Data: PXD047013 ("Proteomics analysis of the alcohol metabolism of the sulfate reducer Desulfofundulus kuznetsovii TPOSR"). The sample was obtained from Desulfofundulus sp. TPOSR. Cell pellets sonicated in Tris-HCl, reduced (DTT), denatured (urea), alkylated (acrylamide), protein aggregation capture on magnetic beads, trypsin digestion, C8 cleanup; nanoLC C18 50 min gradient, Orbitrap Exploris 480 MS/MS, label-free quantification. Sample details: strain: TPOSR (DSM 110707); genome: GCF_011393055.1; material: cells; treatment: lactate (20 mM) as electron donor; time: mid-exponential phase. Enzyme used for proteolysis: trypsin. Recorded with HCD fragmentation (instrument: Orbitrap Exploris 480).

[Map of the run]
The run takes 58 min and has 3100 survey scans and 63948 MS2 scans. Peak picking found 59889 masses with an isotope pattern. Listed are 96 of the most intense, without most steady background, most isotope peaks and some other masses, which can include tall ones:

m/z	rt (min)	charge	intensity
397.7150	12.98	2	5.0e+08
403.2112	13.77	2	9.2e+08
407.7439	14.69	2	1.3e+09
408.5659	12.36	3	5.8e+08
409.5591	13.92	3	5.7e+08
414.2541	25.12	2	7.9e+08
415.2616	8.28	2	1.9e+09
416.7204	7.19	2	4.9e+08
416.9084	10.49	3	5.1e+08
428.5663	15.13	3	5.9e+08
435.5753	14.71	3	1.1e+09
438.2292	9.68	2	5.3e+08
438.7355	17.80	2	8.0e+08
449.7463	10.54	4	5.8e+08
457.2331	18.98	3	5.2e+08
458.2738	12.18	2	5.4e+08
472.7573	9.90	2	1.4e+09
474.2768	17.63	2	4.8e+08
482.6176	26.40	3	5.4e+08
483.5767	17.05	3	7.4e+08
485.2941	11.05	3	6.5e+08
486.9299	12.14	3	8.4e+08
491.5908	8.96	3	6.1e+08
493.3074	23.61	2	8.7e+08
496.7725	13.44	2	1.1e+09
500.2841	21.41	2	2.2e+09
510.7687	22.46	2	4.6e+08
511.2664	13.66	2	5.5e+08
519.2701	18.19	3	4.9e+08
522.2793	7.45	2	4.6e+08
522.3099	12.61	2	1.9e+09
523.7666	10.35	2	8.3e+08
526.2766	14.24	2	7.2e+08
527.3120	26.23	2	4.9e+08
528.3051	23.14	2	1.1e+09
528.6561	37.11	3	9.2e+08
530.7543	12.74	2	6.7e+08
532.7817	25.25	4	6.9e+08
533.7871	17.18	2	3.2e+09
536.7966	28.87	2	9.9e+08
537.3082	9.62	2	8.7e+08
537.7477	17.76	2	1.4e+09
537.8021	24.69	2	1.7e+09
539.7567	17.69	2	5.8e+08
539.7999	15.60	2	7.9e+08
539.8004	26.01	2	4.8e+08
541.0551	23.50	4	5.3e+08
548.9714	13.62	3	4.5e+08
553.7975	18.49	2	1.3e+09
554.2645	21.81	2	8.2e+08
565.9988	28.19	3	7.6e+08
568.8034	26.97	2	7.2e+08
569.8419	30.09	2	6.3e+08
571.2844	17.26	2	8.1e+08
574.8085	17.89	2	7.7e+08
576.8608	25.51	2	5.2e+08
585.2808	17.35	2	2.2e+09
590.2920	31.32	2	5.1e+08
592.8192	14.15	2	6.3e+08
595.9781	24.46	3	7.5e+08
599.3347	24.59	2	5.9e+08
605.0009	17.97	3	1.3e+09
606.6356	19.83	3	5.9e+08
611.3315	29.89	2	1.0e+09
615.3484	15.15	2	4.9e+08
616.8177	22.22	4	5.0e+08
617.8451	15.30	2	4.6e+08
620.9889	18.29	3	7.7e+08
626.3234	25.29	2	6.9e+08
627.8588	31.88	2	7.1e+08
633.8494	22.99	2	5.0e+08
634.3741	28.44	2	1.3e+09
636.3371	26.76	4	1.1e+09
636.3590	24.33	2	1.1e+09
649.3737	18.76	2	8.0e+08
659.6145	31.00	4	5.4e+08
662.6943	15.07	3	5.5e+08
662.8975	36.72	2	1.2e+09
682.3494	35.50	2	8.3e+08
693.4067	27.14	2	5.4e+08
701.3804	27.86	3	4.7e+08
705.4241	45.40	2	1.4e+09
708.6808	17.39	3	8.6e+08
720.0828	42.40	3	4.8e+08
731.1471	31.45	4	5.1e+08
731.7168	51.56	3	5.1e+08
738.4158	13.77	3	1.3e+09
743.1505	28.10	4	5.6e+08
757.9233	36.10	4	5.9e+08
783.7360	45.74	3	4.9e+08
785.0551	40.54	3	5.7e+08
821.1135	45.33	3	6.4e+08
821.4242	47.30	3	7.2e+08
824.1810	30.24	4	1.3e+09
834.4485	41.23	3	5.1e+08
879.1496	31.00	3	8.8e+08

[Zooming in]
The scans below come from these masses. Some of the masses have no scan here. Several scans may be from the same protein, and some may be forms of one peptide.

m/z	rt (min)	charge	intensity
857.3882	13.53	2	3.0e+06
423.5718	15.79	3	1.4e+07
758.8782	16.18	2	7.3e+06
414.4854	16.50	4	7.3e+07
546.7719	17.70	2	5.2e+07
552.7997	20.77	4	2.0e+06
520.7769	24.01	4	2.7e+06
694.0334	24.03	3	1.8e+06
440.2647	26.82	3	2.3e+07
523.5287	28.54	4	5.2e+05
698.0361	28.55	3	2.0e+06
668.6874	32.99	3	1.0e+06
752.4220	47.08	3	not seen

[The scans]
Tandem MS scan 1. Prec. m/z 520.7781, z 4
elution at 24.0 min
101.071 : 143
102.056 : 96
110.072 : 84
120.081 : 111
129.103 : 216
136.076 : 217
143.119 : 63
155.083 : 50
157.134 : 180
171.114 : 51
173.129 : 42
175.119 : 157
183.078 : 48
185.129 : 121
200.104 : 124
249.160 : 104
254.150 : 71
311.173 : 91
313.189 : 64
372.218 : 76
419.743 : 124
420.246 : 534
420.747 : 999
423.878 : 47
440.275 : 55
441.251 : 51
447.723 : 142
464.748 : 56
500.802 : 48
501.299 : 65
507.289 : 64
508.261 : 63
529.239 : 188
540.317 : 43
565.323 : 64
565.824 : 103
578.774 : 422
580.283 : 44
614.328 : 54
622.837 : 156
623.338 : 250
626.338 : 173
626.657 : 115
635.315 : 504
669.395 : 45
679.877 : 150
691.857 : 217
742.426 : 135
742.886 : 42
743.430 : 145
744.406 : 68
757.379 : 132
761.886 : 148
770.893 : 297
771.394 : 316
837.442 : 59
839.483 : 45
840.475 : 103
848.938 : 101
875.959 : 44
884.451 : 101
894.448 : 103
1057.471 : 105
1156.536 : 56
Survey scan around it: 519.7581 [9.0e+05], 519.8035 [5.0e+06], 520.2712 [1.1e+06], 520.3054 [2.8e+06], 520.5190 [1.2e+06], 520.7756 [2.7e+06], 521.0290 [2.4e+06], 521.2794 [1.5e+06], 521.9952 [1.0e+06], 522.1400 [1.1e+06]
Fragment ions: 101.071: imm. Q, 102.056: imm. E, 110.072: imm. H, 157.134: a2, 175.119: y1, 185.129: b2, 313.189: b3, 423.878: y10+++, 440.275: y3, 441.251: b5, 529.239: y8++, 540.317: b6, 578.774: y9++, 626.338: y5, 635.315: y10++, 691.857: y11++, 761.886: y13-H2O++, 770.893: y13++, 771.394: y13++ M+1, 848.938: y15++, 875.959: b17-H2O++, 884.451: y16++, 1057.471: y8, 1156.536: y9
Candidate sequences:
1) LAQAGVGTLLVM(ox)HM(ox)GEKHR, firm
Source protein: Putative GTP cyclohydrolase 1 type 2, NIF3 family (SAMN02745219_01371, A0A1M6F5F7, Desulfofundulus thermosubterraneus)

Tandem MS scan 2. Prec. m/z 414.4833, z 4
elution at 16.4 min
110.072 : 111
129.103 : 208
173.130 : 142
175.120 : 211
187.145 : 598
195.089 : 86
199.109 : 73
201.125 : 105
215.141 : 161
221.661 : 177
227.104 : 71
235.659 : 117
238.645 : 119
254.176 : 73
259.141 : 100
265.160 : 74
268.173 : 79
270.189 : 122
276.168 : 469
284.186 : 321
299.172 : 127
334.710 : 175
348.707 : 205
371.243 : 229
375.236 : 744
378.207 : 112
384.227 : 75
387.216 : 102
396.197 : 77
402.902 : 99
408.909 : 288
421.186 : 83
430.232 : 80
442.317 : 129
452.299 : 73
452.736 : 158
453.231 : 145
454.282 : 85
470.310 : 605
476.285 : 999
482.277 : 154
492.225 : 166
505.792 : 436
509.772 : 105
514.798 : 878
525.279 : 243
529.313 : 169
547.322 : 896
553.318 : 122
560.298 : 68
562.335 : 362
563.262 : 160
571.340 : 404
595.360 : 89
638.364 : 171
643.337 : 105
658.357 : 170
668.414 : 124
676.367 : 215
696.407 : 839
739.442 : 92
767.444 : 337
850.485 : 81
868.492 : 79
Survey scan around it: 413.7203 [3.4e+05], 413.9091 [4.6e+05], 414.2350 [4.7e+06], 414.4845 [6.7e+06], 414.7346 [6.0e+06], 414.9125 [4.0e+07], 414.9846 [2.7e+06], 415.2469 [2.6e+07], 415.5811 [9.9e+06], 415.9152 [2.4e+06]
Fragment ions: 110.072: imm. H, 175.120: y1, 195.089: b2, 268.173: b5++, 375.236: b7++, 421.186: y3, 453.231: y8++, 492.225: y4, 509.772: y9++, 560.298: y10++, 563.262: y5
Candidate sequences:
1) HGLKVTLVDKAAMDR with an M+1 precursor, good
Source protein: Adenylylsulfate reductase subunit A (SAMN02745219_03058, A0A1M6L506, Desulfofundulus thermosubterraneus)
Likely co-fragmented peptide: TLRVPEATVTR (3+, m/z 414.91): 215.141: b2, 276.168: y2, 371.243: b3, 470.310: b4, 476.285: y4, 547.322: y5, 676.367: y6, 696.407: b6, 767.444: b7, 868.492: b8

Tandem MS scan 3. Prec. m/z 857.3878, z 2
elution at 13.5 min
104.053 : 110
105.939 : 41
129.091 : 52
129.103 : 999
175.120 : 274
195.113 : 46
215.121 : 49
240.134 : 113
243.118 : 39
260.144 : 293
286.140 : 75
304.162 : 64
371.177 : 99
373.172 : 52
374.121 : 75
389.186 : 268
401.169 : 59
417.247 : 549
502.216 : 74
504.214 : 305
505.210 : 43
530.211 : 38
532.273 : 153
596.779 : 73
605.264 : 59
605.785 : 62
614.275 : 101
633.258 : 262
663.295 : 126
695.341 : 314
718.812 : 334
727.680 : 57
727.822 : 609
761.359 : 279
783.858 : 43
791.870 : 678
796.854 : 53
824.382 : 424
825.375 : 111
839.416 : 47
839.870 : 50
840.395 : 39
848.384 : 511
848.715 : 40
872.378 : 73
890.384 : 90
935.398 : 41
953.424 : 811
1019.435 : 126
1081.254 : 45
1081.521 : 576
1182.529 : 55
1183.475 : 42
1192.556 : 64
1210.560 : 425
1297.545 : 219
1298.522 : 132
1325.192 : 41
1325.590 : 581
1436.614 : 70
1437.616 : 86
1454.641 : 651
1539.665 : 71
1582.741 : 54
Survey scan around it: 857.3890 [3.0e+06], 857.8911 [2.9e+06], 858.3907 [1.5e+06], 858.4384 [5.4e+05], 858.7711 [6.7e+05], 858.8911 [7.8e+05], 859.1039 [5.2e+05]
Fragment ions: 104.053: imm. M, 175.120: y1, 243.118: b2-NH3, 260.144: b2, 304.162: y2, 371.177: b3-H2O, 373.172: int(KED), 374.121: int(EDE), 389.186: b3, 417.247: y3, 502.216: int(KEDE), 504.214: b4, 532.273: y4, 596.779: y9-H2O++, 605.264: a5, 605.785: y9++, 633.258: b5, 663.295: y10++, 695.341: y5, 718.812: y11-H2O++, 727.822: y11++, 761.359: b6, 791.870: y12++, 824.382: y6, 848.384: p-H2O++, 872.378: b7-H2O, 890.384: b7, 953.424: y7, 1019.435: b8, 1081.521: y8, 1192.556: y9-H2O, 1210.560: y9, 1297.545: b10, 1325.590: y10, 1436.614: y11-H2O, 1437.616: y11-NH3, 1454.641: y11, 1539.665: b12, 1582.741: y12
Candidate sequences:
1) MKEDEKEEYDLER, fair

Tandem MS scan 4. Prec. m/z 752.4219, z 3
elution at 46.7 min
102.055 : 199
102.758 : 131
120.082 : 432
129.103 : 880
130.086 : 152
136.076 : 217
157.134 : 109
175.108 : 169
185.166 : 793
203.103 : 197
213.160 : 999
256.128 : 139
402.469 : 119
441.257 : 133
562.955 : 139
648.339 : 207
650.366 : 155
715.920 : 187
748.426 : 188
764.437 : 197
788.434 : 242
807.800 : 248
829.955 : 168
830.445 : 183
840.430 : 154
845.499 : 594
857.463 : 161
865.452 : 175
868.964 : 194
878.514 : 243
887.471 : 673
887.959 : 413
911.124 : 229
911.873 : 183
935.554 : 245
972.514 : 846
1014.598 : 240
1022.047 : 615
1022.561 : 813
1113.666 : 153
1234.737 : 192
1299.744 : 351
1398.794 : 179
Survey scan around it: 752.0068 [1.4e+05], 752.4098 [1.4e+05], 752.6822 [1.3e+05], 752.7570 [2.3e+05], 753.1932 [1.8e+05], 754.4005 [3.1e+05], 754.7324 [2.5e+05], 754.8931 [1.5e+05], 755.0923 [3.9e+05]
Fragment ions: 102.055: imm. E, 129.103: y1-H2O, 130.086: y1-NH3, 185.166: a2, 213.160: b2, 650.366: y12++, 764.437: y14++, 788.434: y7, 829.955: y15++, 887.471: y16++, 972.514: y18++, 1014.598: y9, 1022.047: y19++, 1113.666: y10, 1299.744: y12, 1398.794: y13
Candidate sequences:
1) VLVGIDMEVGEVLLADRLGEK, firm
Source protein: Putative GTP cyclohydrolase 1 type 2, NIF3 family (SAMN02745219_01371, A0A1M6F5F7, Desulfofundulus thermosubterraneus)

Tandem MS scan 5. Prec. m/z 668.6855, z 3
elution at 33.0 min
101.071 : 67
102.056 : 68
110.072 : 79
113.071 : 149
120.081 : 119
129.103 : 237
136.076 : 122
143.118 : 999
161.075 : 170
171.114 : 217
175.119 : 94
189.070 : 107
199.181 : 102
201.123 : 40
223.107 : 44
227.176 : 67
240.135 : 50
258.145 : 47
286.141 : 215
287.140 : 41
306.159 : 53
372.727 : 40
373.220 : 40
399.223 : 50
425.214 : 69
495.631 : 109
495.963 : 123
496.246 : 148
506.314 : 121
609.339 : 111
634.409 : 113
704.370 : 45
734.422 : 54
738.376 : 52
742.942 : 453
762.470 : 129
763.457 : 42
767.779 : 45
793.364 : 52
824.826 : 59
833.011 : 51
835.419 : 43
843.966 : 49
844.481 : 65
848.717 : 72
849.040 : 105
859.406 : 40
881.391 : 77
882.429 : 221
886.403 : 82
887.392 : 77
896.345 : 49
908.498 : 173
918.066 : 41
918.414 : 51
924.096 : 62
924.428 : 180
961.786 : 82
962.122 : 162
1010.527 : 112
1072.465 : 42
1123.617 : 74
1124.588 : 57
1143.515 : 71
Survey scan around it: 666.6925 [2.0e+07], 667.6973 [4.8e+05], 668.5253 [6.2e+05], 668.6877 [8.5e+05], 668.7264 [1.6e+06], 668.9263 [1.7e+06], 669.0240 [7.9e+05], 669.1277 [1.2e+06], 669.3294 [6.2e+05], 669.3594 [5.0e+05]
Fragment ions: 101.071: imm. Q, 102.056: imm. E, 120.081: imm. F, 161.075: a2, 175.119: y1, 189.070: b2, 373.220: y6-NH3++, 506.314: y4, 634.409: y5, 734.422: y13-NH3++, 742.942: y13++, 762.470: y6, 843.966: y15++, 908.498: y16++, 1072.465: b10, 1143.515: b11
Candidate sequences:
1) GMESDPRGLEAVQKFLAR, firm
Source protein: Putative GTP cyclohydrolase 1 type 2, NIF3 family (SAMN02745219_01371, A0A1M6F5F7, Desulfofundulus thermosubterraneus)

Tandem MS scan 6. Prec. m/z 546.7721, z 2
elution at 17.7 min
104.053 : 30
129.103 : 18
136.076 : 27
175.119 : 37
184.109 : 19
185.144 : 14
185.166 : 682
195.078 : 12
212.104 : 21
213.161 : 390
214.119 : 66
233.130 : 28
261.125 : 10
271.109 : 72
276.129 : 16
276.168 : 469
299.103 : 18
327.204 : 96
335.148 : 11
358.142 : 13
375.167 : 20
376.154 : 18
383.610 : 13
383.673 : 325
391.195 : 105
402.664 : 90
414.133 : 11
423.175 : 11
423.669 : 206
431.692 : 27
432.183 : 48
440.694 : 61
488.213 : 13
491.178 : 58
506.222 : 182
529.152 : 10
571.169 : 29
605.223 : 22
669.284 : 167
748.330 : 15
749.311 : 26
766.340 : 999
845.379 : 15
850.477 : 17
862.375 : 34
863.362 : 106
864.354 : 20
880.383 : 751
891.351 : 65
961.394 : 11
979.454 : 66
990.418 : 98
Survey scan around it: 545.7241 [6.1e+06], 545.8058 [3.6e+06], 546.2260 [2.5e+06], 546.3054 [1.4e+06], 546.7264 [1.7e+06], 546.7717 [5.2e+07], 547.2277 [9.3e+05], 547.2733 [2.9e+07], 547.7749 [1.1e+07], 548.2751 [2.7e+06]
Fragment ions: 136.076: imm. Y, 175.119: y1, 184.109: int(NP-CO), 185.166: a2, 212.104: int(NP), 213.161: b2, 214.119: int(VN), 233.130: int(PY-CO), 261.125: int(PY), 276.168: y2, 327.204: b3, 335.148: y5++, 375.167: int(NPY), 376.154: int(PYD), 383.673: y6++, 391.195: y3, 431.692: y7-H2O++, 432.183: y7-NH3++, 440.694: y7++, 488.213: y4-H2O, 491.178: int(PYDD), 506.222: y4, 669.284: y5, 748.330: y6-H2O, 749.311: y6-NH3, 766.340: y6, 862.375: y7-H2O, 863.362: y7-NH3, 880.383: y7, 979.454: y8
Candidate sequences:
1) LVNPYDDTR, firm
Source protein: Putative GTP cyclohydrolase 1 type 2, NIF3 family (SAMN02745219_01371, A0A1M6F5F7, Desulfofundulus thermosubterraneus)

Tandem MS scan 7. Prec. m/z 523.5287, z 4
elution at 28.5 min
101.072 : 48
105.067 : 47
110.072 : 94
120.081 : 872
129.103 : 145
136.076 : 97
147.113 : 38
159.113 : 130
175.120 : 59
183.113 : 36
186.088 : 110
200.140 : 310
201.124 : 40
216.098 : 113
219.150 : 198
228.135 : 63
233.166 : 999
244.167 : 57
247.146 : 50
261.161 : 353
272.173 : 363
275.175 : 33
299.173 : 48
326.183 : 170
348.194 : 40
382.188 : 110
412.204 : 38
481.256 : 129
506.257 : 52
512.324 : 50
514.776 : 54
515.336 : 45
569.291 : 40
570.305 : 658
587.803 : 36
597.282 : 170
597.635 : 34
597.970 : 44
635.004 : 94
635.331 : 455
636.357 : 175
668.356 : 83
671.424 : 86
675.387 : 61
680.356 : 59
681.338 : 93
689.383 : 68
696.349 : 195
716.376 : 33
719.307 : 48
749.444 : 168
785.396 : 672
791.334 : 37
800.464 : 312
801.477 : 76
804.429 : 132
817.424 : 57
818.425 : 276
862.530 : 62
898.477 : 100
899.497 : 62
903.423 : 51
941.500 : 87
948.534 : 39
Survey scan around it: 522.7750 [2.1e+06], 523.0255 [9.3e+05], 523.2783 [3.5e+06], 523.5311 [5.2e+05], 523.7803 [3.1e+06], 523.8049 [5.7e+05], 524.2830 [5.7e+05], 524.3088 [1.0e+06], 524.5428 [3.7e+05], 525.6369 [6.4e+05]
Fragment ions: 136.076: imm. Y, 175.120: y1, 272.173: y2, 512.324: b4, 587.803: y11++, 675.387: b5, 791.334: y7, 804.429: b6, 899.497: b7-H2O
Candidate sequences:
1) IREIYELAIAKGMESDPR, good
Source protein: Putative GTP cyclohydrolase 1 type 2, NIF3 family (SAMN02745219_01371, A0A1M6F5F7, Desulfofundulus thermosubterraneus)

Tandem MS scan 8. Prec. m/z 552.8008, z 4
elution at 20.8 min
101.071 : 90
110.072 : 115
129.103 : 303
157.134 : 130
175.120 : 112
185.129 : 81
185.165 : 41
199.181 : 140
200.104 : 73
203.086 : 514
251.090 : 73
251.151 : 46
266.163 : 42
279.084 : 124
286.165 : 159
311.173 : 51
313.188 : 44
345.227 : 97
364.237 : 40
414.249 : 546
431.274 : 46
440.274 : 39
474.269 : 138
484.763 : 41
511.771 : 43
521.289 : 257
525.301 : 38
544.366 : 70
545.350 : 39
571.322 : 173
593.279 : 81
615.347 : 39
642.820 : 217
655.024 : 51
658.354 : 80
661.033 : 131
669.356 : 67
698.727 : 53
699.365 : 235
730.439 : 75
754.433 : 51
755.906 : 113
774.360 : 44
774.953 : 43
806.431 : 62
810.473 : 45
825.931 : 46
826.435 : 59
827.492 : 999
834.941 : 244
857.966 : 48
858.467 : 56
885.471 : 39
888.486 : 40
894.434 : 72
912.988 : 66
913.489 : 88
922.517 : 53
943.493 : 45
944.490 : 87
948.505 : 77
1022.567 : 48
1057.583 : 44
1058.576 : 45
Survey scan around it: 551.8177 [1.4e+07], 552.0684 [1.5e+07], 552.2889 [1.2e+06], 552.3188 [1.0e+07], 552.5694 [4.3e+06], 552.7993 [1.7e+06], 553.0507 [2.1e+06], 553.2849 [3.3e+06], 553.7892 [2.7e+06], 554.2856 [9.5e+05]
Relative to scan 1, this peptide measures about 128.09 Da heavier. The peaks in common include scan 1's b2 and b3. Shifted by that mass, divided by the ion's charge: scan 1's y5 to 754.433 (y6 here), y9++ to 642.820 (y10++ here), y10++ to 699.365 (y11++ here), y11++ to 755.906 (y12++ here), y13++ to 834.941 (y14++ here).
Fragment ions: 101.071: imm. Q, 110.072: imm. H, 129.103: y1-H2O, 157.134: a2, 185.129: b2, 313.188: b3, 440.274: y3, 642.820: y10++, 699.365: y11++, 754.433: y6, 755.906: y12++, 806.431: y13++, 825.931: y14-H2O++, 826.435: y14-NH3++, 834.941: y14++, 912.988: y16++, 913.489: y16++ M+1, 944.490: b18-H2O++, 948.505: y17++
Candidate sequences:
1) LAQAGVGTLLVM(ox)HM(ox)GEKHRK, firm
Source protein: Putative GTP cyclohydrolase 1 type 2, NIF3 family (SAMN02745219_01371, A0A1M6F5F7, Desulfofundulus thermosubterraneus)
Likely co-fragmented peptide: ILHKTDVGGVKIGLDSPEAVR (4+, m/z 551.82): 175.120: y1, 345.227: y3, 364.237: b3, 474.269: y4, 571.322: y5, 658.354: y6, 943.493: y9

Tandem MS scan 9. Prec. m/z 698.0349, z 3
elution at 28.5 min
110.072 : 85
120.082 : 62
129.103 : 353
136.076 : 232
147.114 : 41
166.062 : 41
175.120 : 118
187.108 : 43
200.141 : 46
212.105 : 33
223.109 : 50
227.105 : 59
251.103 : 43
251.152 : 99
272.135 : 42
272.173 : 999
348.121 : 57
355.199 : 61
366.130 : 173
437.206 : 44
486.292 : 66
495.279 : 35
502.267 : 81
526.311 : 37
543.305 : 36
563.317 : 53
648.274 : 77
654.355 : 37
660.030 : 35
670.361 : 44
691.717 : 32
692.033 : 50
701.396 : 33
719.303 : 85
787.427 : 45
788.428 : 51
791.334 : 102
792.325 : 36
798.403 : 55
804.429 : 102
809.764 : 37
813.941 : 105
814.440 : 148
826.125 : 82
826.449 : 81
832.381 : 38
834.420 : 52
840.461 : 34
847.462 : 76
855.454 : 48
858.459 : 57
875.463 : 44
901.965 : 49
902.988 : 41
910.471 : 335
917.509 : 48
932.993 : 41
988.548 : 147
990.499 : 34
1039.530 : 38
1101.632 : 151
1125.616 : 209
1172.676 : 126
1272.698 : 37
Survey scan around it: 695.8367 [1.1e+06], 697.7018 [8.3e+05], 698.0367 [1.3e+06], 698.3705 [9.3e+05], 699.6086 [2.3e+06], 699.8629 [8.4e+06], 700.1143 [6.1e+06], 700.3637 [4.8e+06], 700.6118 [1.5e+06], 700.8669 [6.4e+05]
Fragment ions: 136.076: imm. Y, 175.120: y1, 200.141: int(AK), 272.173: y2, 692.033: p-NH3+++, 791.334: y7, 804.429: b6, 901.965: b16-NH3++, 910.471: b16++, 917.509: b7, 988.548: b8, 1101.632: b9, 1172.676: b10
Candidate sequences:
1) IREIYELAIAKGMESDPR with an M+1 precursor, good
Source protein: Putative GTP cyclohydrolase 1 type 2, NIF3 family (SAMN02745219_01371, A0A1M6F5F7, Desulfofundulus thermosubterraneus)

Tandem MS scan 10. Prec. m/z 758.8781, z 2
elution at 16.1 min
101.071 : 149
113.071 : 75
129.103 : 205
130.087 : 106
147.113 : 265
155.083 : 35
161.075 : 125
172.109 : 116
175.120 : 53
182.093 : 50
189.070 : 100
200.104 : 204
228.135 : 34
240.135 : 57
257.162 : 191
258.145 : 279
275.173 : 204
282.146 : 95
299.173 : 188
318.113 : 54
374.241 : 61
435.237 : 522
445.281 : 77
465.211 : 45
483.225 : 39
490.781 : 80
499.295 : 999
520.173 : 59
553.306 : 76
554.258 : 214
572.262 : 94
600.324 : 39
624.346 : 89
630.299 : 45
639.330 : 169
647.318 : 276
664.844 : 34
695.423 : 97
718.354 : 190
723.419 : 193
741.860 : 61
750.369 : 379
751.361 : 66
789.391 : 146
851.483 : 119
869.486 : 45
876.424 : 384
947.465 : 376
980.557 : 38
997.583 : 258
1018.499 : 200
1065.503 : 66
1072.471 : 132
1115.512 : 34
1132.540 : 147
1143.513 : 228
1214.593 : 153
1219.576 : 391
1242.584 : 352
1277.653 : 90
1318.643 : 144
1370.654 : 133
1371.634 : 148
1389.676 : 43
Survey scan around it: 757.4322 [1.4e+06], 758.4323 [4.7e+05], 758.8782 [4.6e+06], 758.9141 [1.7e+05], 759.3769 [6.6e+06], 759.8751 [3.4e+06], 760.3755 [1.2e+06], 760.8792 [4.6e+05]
Relative to scan 5, the neutral mass is about 487.29 Da lighter. The peaks in common include that scan's b2, b10 and b11. Shifted by that mass, divided by the ion's charge: that scan's y5 to 147.113 (y1 here), y6 to 275.173 (y2 here), y13++ to 499.295 (y9++ here), y15++ to 600.324 (y11++ here), y16++ to 664.844 (y12++ here).
Fragment ions: 101.071: imm. Q, 129.103: y1-H2O, 130.087: y1-NH3, 147.113: y1, 161.075: a2, 189.070: b2, 228.135: int(VQ), 257.162: y2-H2O, 258.145: y2-NH3, 275.173: y2, 299.173: int(AVQ), 318.113: b3, 374.241: y3, 445.281: y4, 490.781: y9-NH3++, 499.295: y9++, 520.173: b5, 572.262: b11++, 600.324: y11++, 624.346: int(PRGLEA), 664.844: y12++, 750.369: p-NH3++, 980.557: y9-NH3, 997.583: y9, 1072.471: b10, 1115.512: a11, 1143.513: b11, 1214.593: a12, 1242.584: b12, 1370.654: b13
Candidate sequences:
1) GMESDPRGLEAVQK, firm
Source protein: Putative GTP cyclohydrolase 1 type 2, NIF3 family (SAMN02745219_01371, A0A1M6F5F7, Desulfofundulus thermosubterraneus)

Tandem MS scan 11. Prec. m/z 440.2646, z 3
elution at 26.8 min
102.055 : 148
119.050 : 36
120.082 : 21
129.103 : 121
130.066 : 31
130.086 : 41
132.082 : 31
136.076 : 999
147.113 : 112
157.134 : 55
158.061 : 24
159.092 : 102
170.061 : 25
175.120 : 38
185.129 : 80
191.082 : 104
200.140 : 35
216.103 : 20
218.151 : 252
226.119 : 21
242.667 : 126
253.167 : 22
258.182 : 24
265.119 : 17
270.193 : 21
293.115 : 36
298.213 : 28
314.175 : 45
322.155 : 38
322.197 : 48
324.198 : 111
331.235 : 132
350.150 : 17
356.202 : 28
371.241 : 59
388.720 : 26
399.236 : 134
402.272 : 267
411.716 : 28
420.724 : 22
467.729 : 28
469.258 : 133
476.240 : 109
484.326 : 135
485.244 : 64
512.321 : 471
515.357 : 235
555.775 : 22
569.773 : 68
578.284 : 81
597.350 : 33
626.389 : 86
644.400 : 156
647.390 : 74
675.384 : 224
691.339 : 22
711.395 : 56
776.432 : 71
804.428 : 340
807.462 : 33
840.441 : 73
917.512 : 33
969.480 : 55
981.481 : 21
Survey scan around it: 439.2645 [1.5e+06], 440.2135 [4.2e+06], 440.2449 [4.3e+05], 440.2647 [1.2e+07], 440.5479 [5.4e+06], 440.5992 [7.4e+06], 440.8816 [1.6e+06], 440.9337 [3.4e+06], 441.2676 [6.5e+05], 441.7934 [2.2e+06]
Compared with scan 7, this peptide measures about 772.31 Da lighter. Recurring here: scan 7's b4, b5 and b6.
Fragment ions: 102.055: imm. E, 129.103: y1-H2O, 130.086: y1-NH3, 136.076: imm. Y, 147.113: y1, 157.134: int(LA-CO), 185.129: int(LA), 200.140: y2-H2O, 218.151: y2, 253.167: b2-NH3, 258.182: y5++, 265.119: int(YE-CO), 270.193: b2, 293.115: int(YE), 298.213: int(LAI), 314.175: int(ELA), 331.235: y3, 371.241: a3, 399.236: b3, 402.272: y4, 484.326: a4, 512.321: b4, 515.357: y5, 626.389: y6-H2O, 644.400: y6, 647.390: a5, 675.384: b5, 776.432: a6, 804.428: b6, 807.462: y7, 917.512: b7
Candidate sequences:
1) IREIYELAIAK, firm
Source protein: Putative GTP cyclohydrolase 1 type 2, NIF3 family (SAMN02745219_01371, A0A1M6F5F7, Desulfofundulus thermosubterraneus)
Likely co-fragmented peptide: YWEENKFFR (3+, m/z 440.21): 175.120: y1, 350.150: b2, 469.258: y3, 597.350: y4, 711.395: y5, 840.441: y6, 969.480: y7

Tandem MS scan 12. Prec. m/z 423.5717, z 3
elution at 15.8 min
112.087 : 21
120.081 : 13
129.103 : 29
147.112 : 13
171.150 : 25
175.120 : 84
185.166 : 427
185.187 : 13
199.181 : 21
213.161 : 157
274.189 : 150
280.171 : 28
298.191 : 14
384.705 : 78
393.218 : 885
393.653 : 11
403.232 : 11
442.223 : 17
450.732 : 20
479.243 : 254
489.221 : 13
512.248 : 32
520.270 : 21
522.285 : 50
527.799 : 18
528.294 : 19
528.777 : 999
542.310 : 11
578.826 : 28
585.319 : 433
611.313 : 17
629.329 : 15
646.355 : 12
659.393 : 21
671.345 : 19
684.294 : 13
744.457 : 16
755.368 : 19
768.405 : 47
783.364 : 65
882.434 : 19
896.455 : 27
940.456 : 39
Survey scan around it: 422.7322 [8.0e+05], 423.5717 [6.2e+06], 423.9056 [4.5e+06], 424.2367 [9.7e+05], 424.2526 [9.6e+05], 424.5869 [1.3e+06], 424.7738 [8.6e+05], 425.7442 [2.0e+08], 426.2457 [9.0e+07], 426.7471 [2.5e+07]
Fragment ions: 112.087: imm. R-NH3, 175.120: y1, 185.166: a2, 213.161: b2, 274.189: y2, 280.171: y4++, 384.705: y6-NH3++, 393.218: y6++, 403.232: y3, 442.223: y7-NH3++, 450.732: y7++, 479.243: y8++, 512.248: int(PERE), 520.270: y9-NH3++, 528.777: y9++, 542.310: y4-NH3, 585.319: y10++, 611.313: int(PEREV), 671.345: y5-NH3, 768.405: y6-NH3, 940.456: y8-NH3
Candidate sequences:
1) VLVGDPEREVR, firm
Source protein: a variant or close relative of Putative GTP cyclohydrolase 1 type 2, NIF3 family (SAMN02745219_01371, A0A1M6F5F7, Desulfofundulus thermosubterraneus)

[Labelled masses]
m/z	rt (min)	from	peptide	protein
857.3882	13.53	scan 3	MKEDEKEEYDLER (uncertain)	-
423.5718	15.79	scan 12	VLVGDPEREVR	a variant or close relative of Putative GTP cyclohydrolase 1 type 2, NIF3 family (A0A1M6F5F7)
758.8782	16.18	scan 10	GMESDPRGLEAVQK	Putative GTP cyclohydrolase 1 type 2, NIF3 family (A0A1M6F5F7)
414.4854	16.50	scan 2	HGLKVTLVDKAAMDR with an M+1 precursor	Adenylylsulfate reductase subunit A (A0A1M6L506)
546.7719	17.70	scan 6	LVNPYDDTR	Putative GTP cyclohydrolase 1 type 2, NIF3 family (A0A1M6F5F7)
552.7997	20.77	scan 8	LAQAGVGTLLVM(ox)HM(ox)GEKHRK	Putative GTP cyclohydrolase 1 type 2, NIF3 family (A0A1M6F5F7)
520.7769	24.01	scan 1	LAQAGVGTLLVM(ox)HM(ox)GEKHR	Putative GTP cyclohydrolase 1 type 2, NIF3 family (A0A1M6F5F7)
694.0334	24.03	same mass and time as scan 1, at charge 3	LAQAGVGTLLVM(ox)HM(ox)GEKHR	Putative GTP cyclohydrolase 1 type 2, NIF3 family (A0A1M6F5F7)
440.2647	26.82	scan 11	IREIYELAIAK	Putative GTP cyclohydrolase 1 type 2, NIF3 family (A0A1M6F5F7)
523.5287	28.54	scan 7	IREIYELAIAKGMESDPR	Putative GTP cyclohydrolase 1 type 2, NIF3 family (A0A1M6F5F7)
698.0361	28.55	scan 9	IREIYELAIAKGMESDPR with an M+1 precursor	Putative GTP cyclohydrolase 1 type 2, NIF3 family (A0A1M6F5F7)
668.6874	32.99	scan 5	GMESDPRGLEAVQKFLAR	Putative GTP cyclohydrolase 1 type 2, NIF3 family (A0A1M6F5F7)
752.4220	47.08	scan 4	VLVGIDMEVGEVLLADRLGEK	Putative GTP cyclohydrolase 1 type 2, NIF3 family (A0A1M6F5F7)

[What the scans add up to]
- Scans 1, 4, 5, 6, 7, 8, 9, 10, 11 and 12: 9 peptides of Putative GTP cyclohydrolase 1 type 2, NIF3 family (SAMN02745219_01371, A0A1M6F5F7, Desulfofundulus thermosubterraneus) or of its close relatives.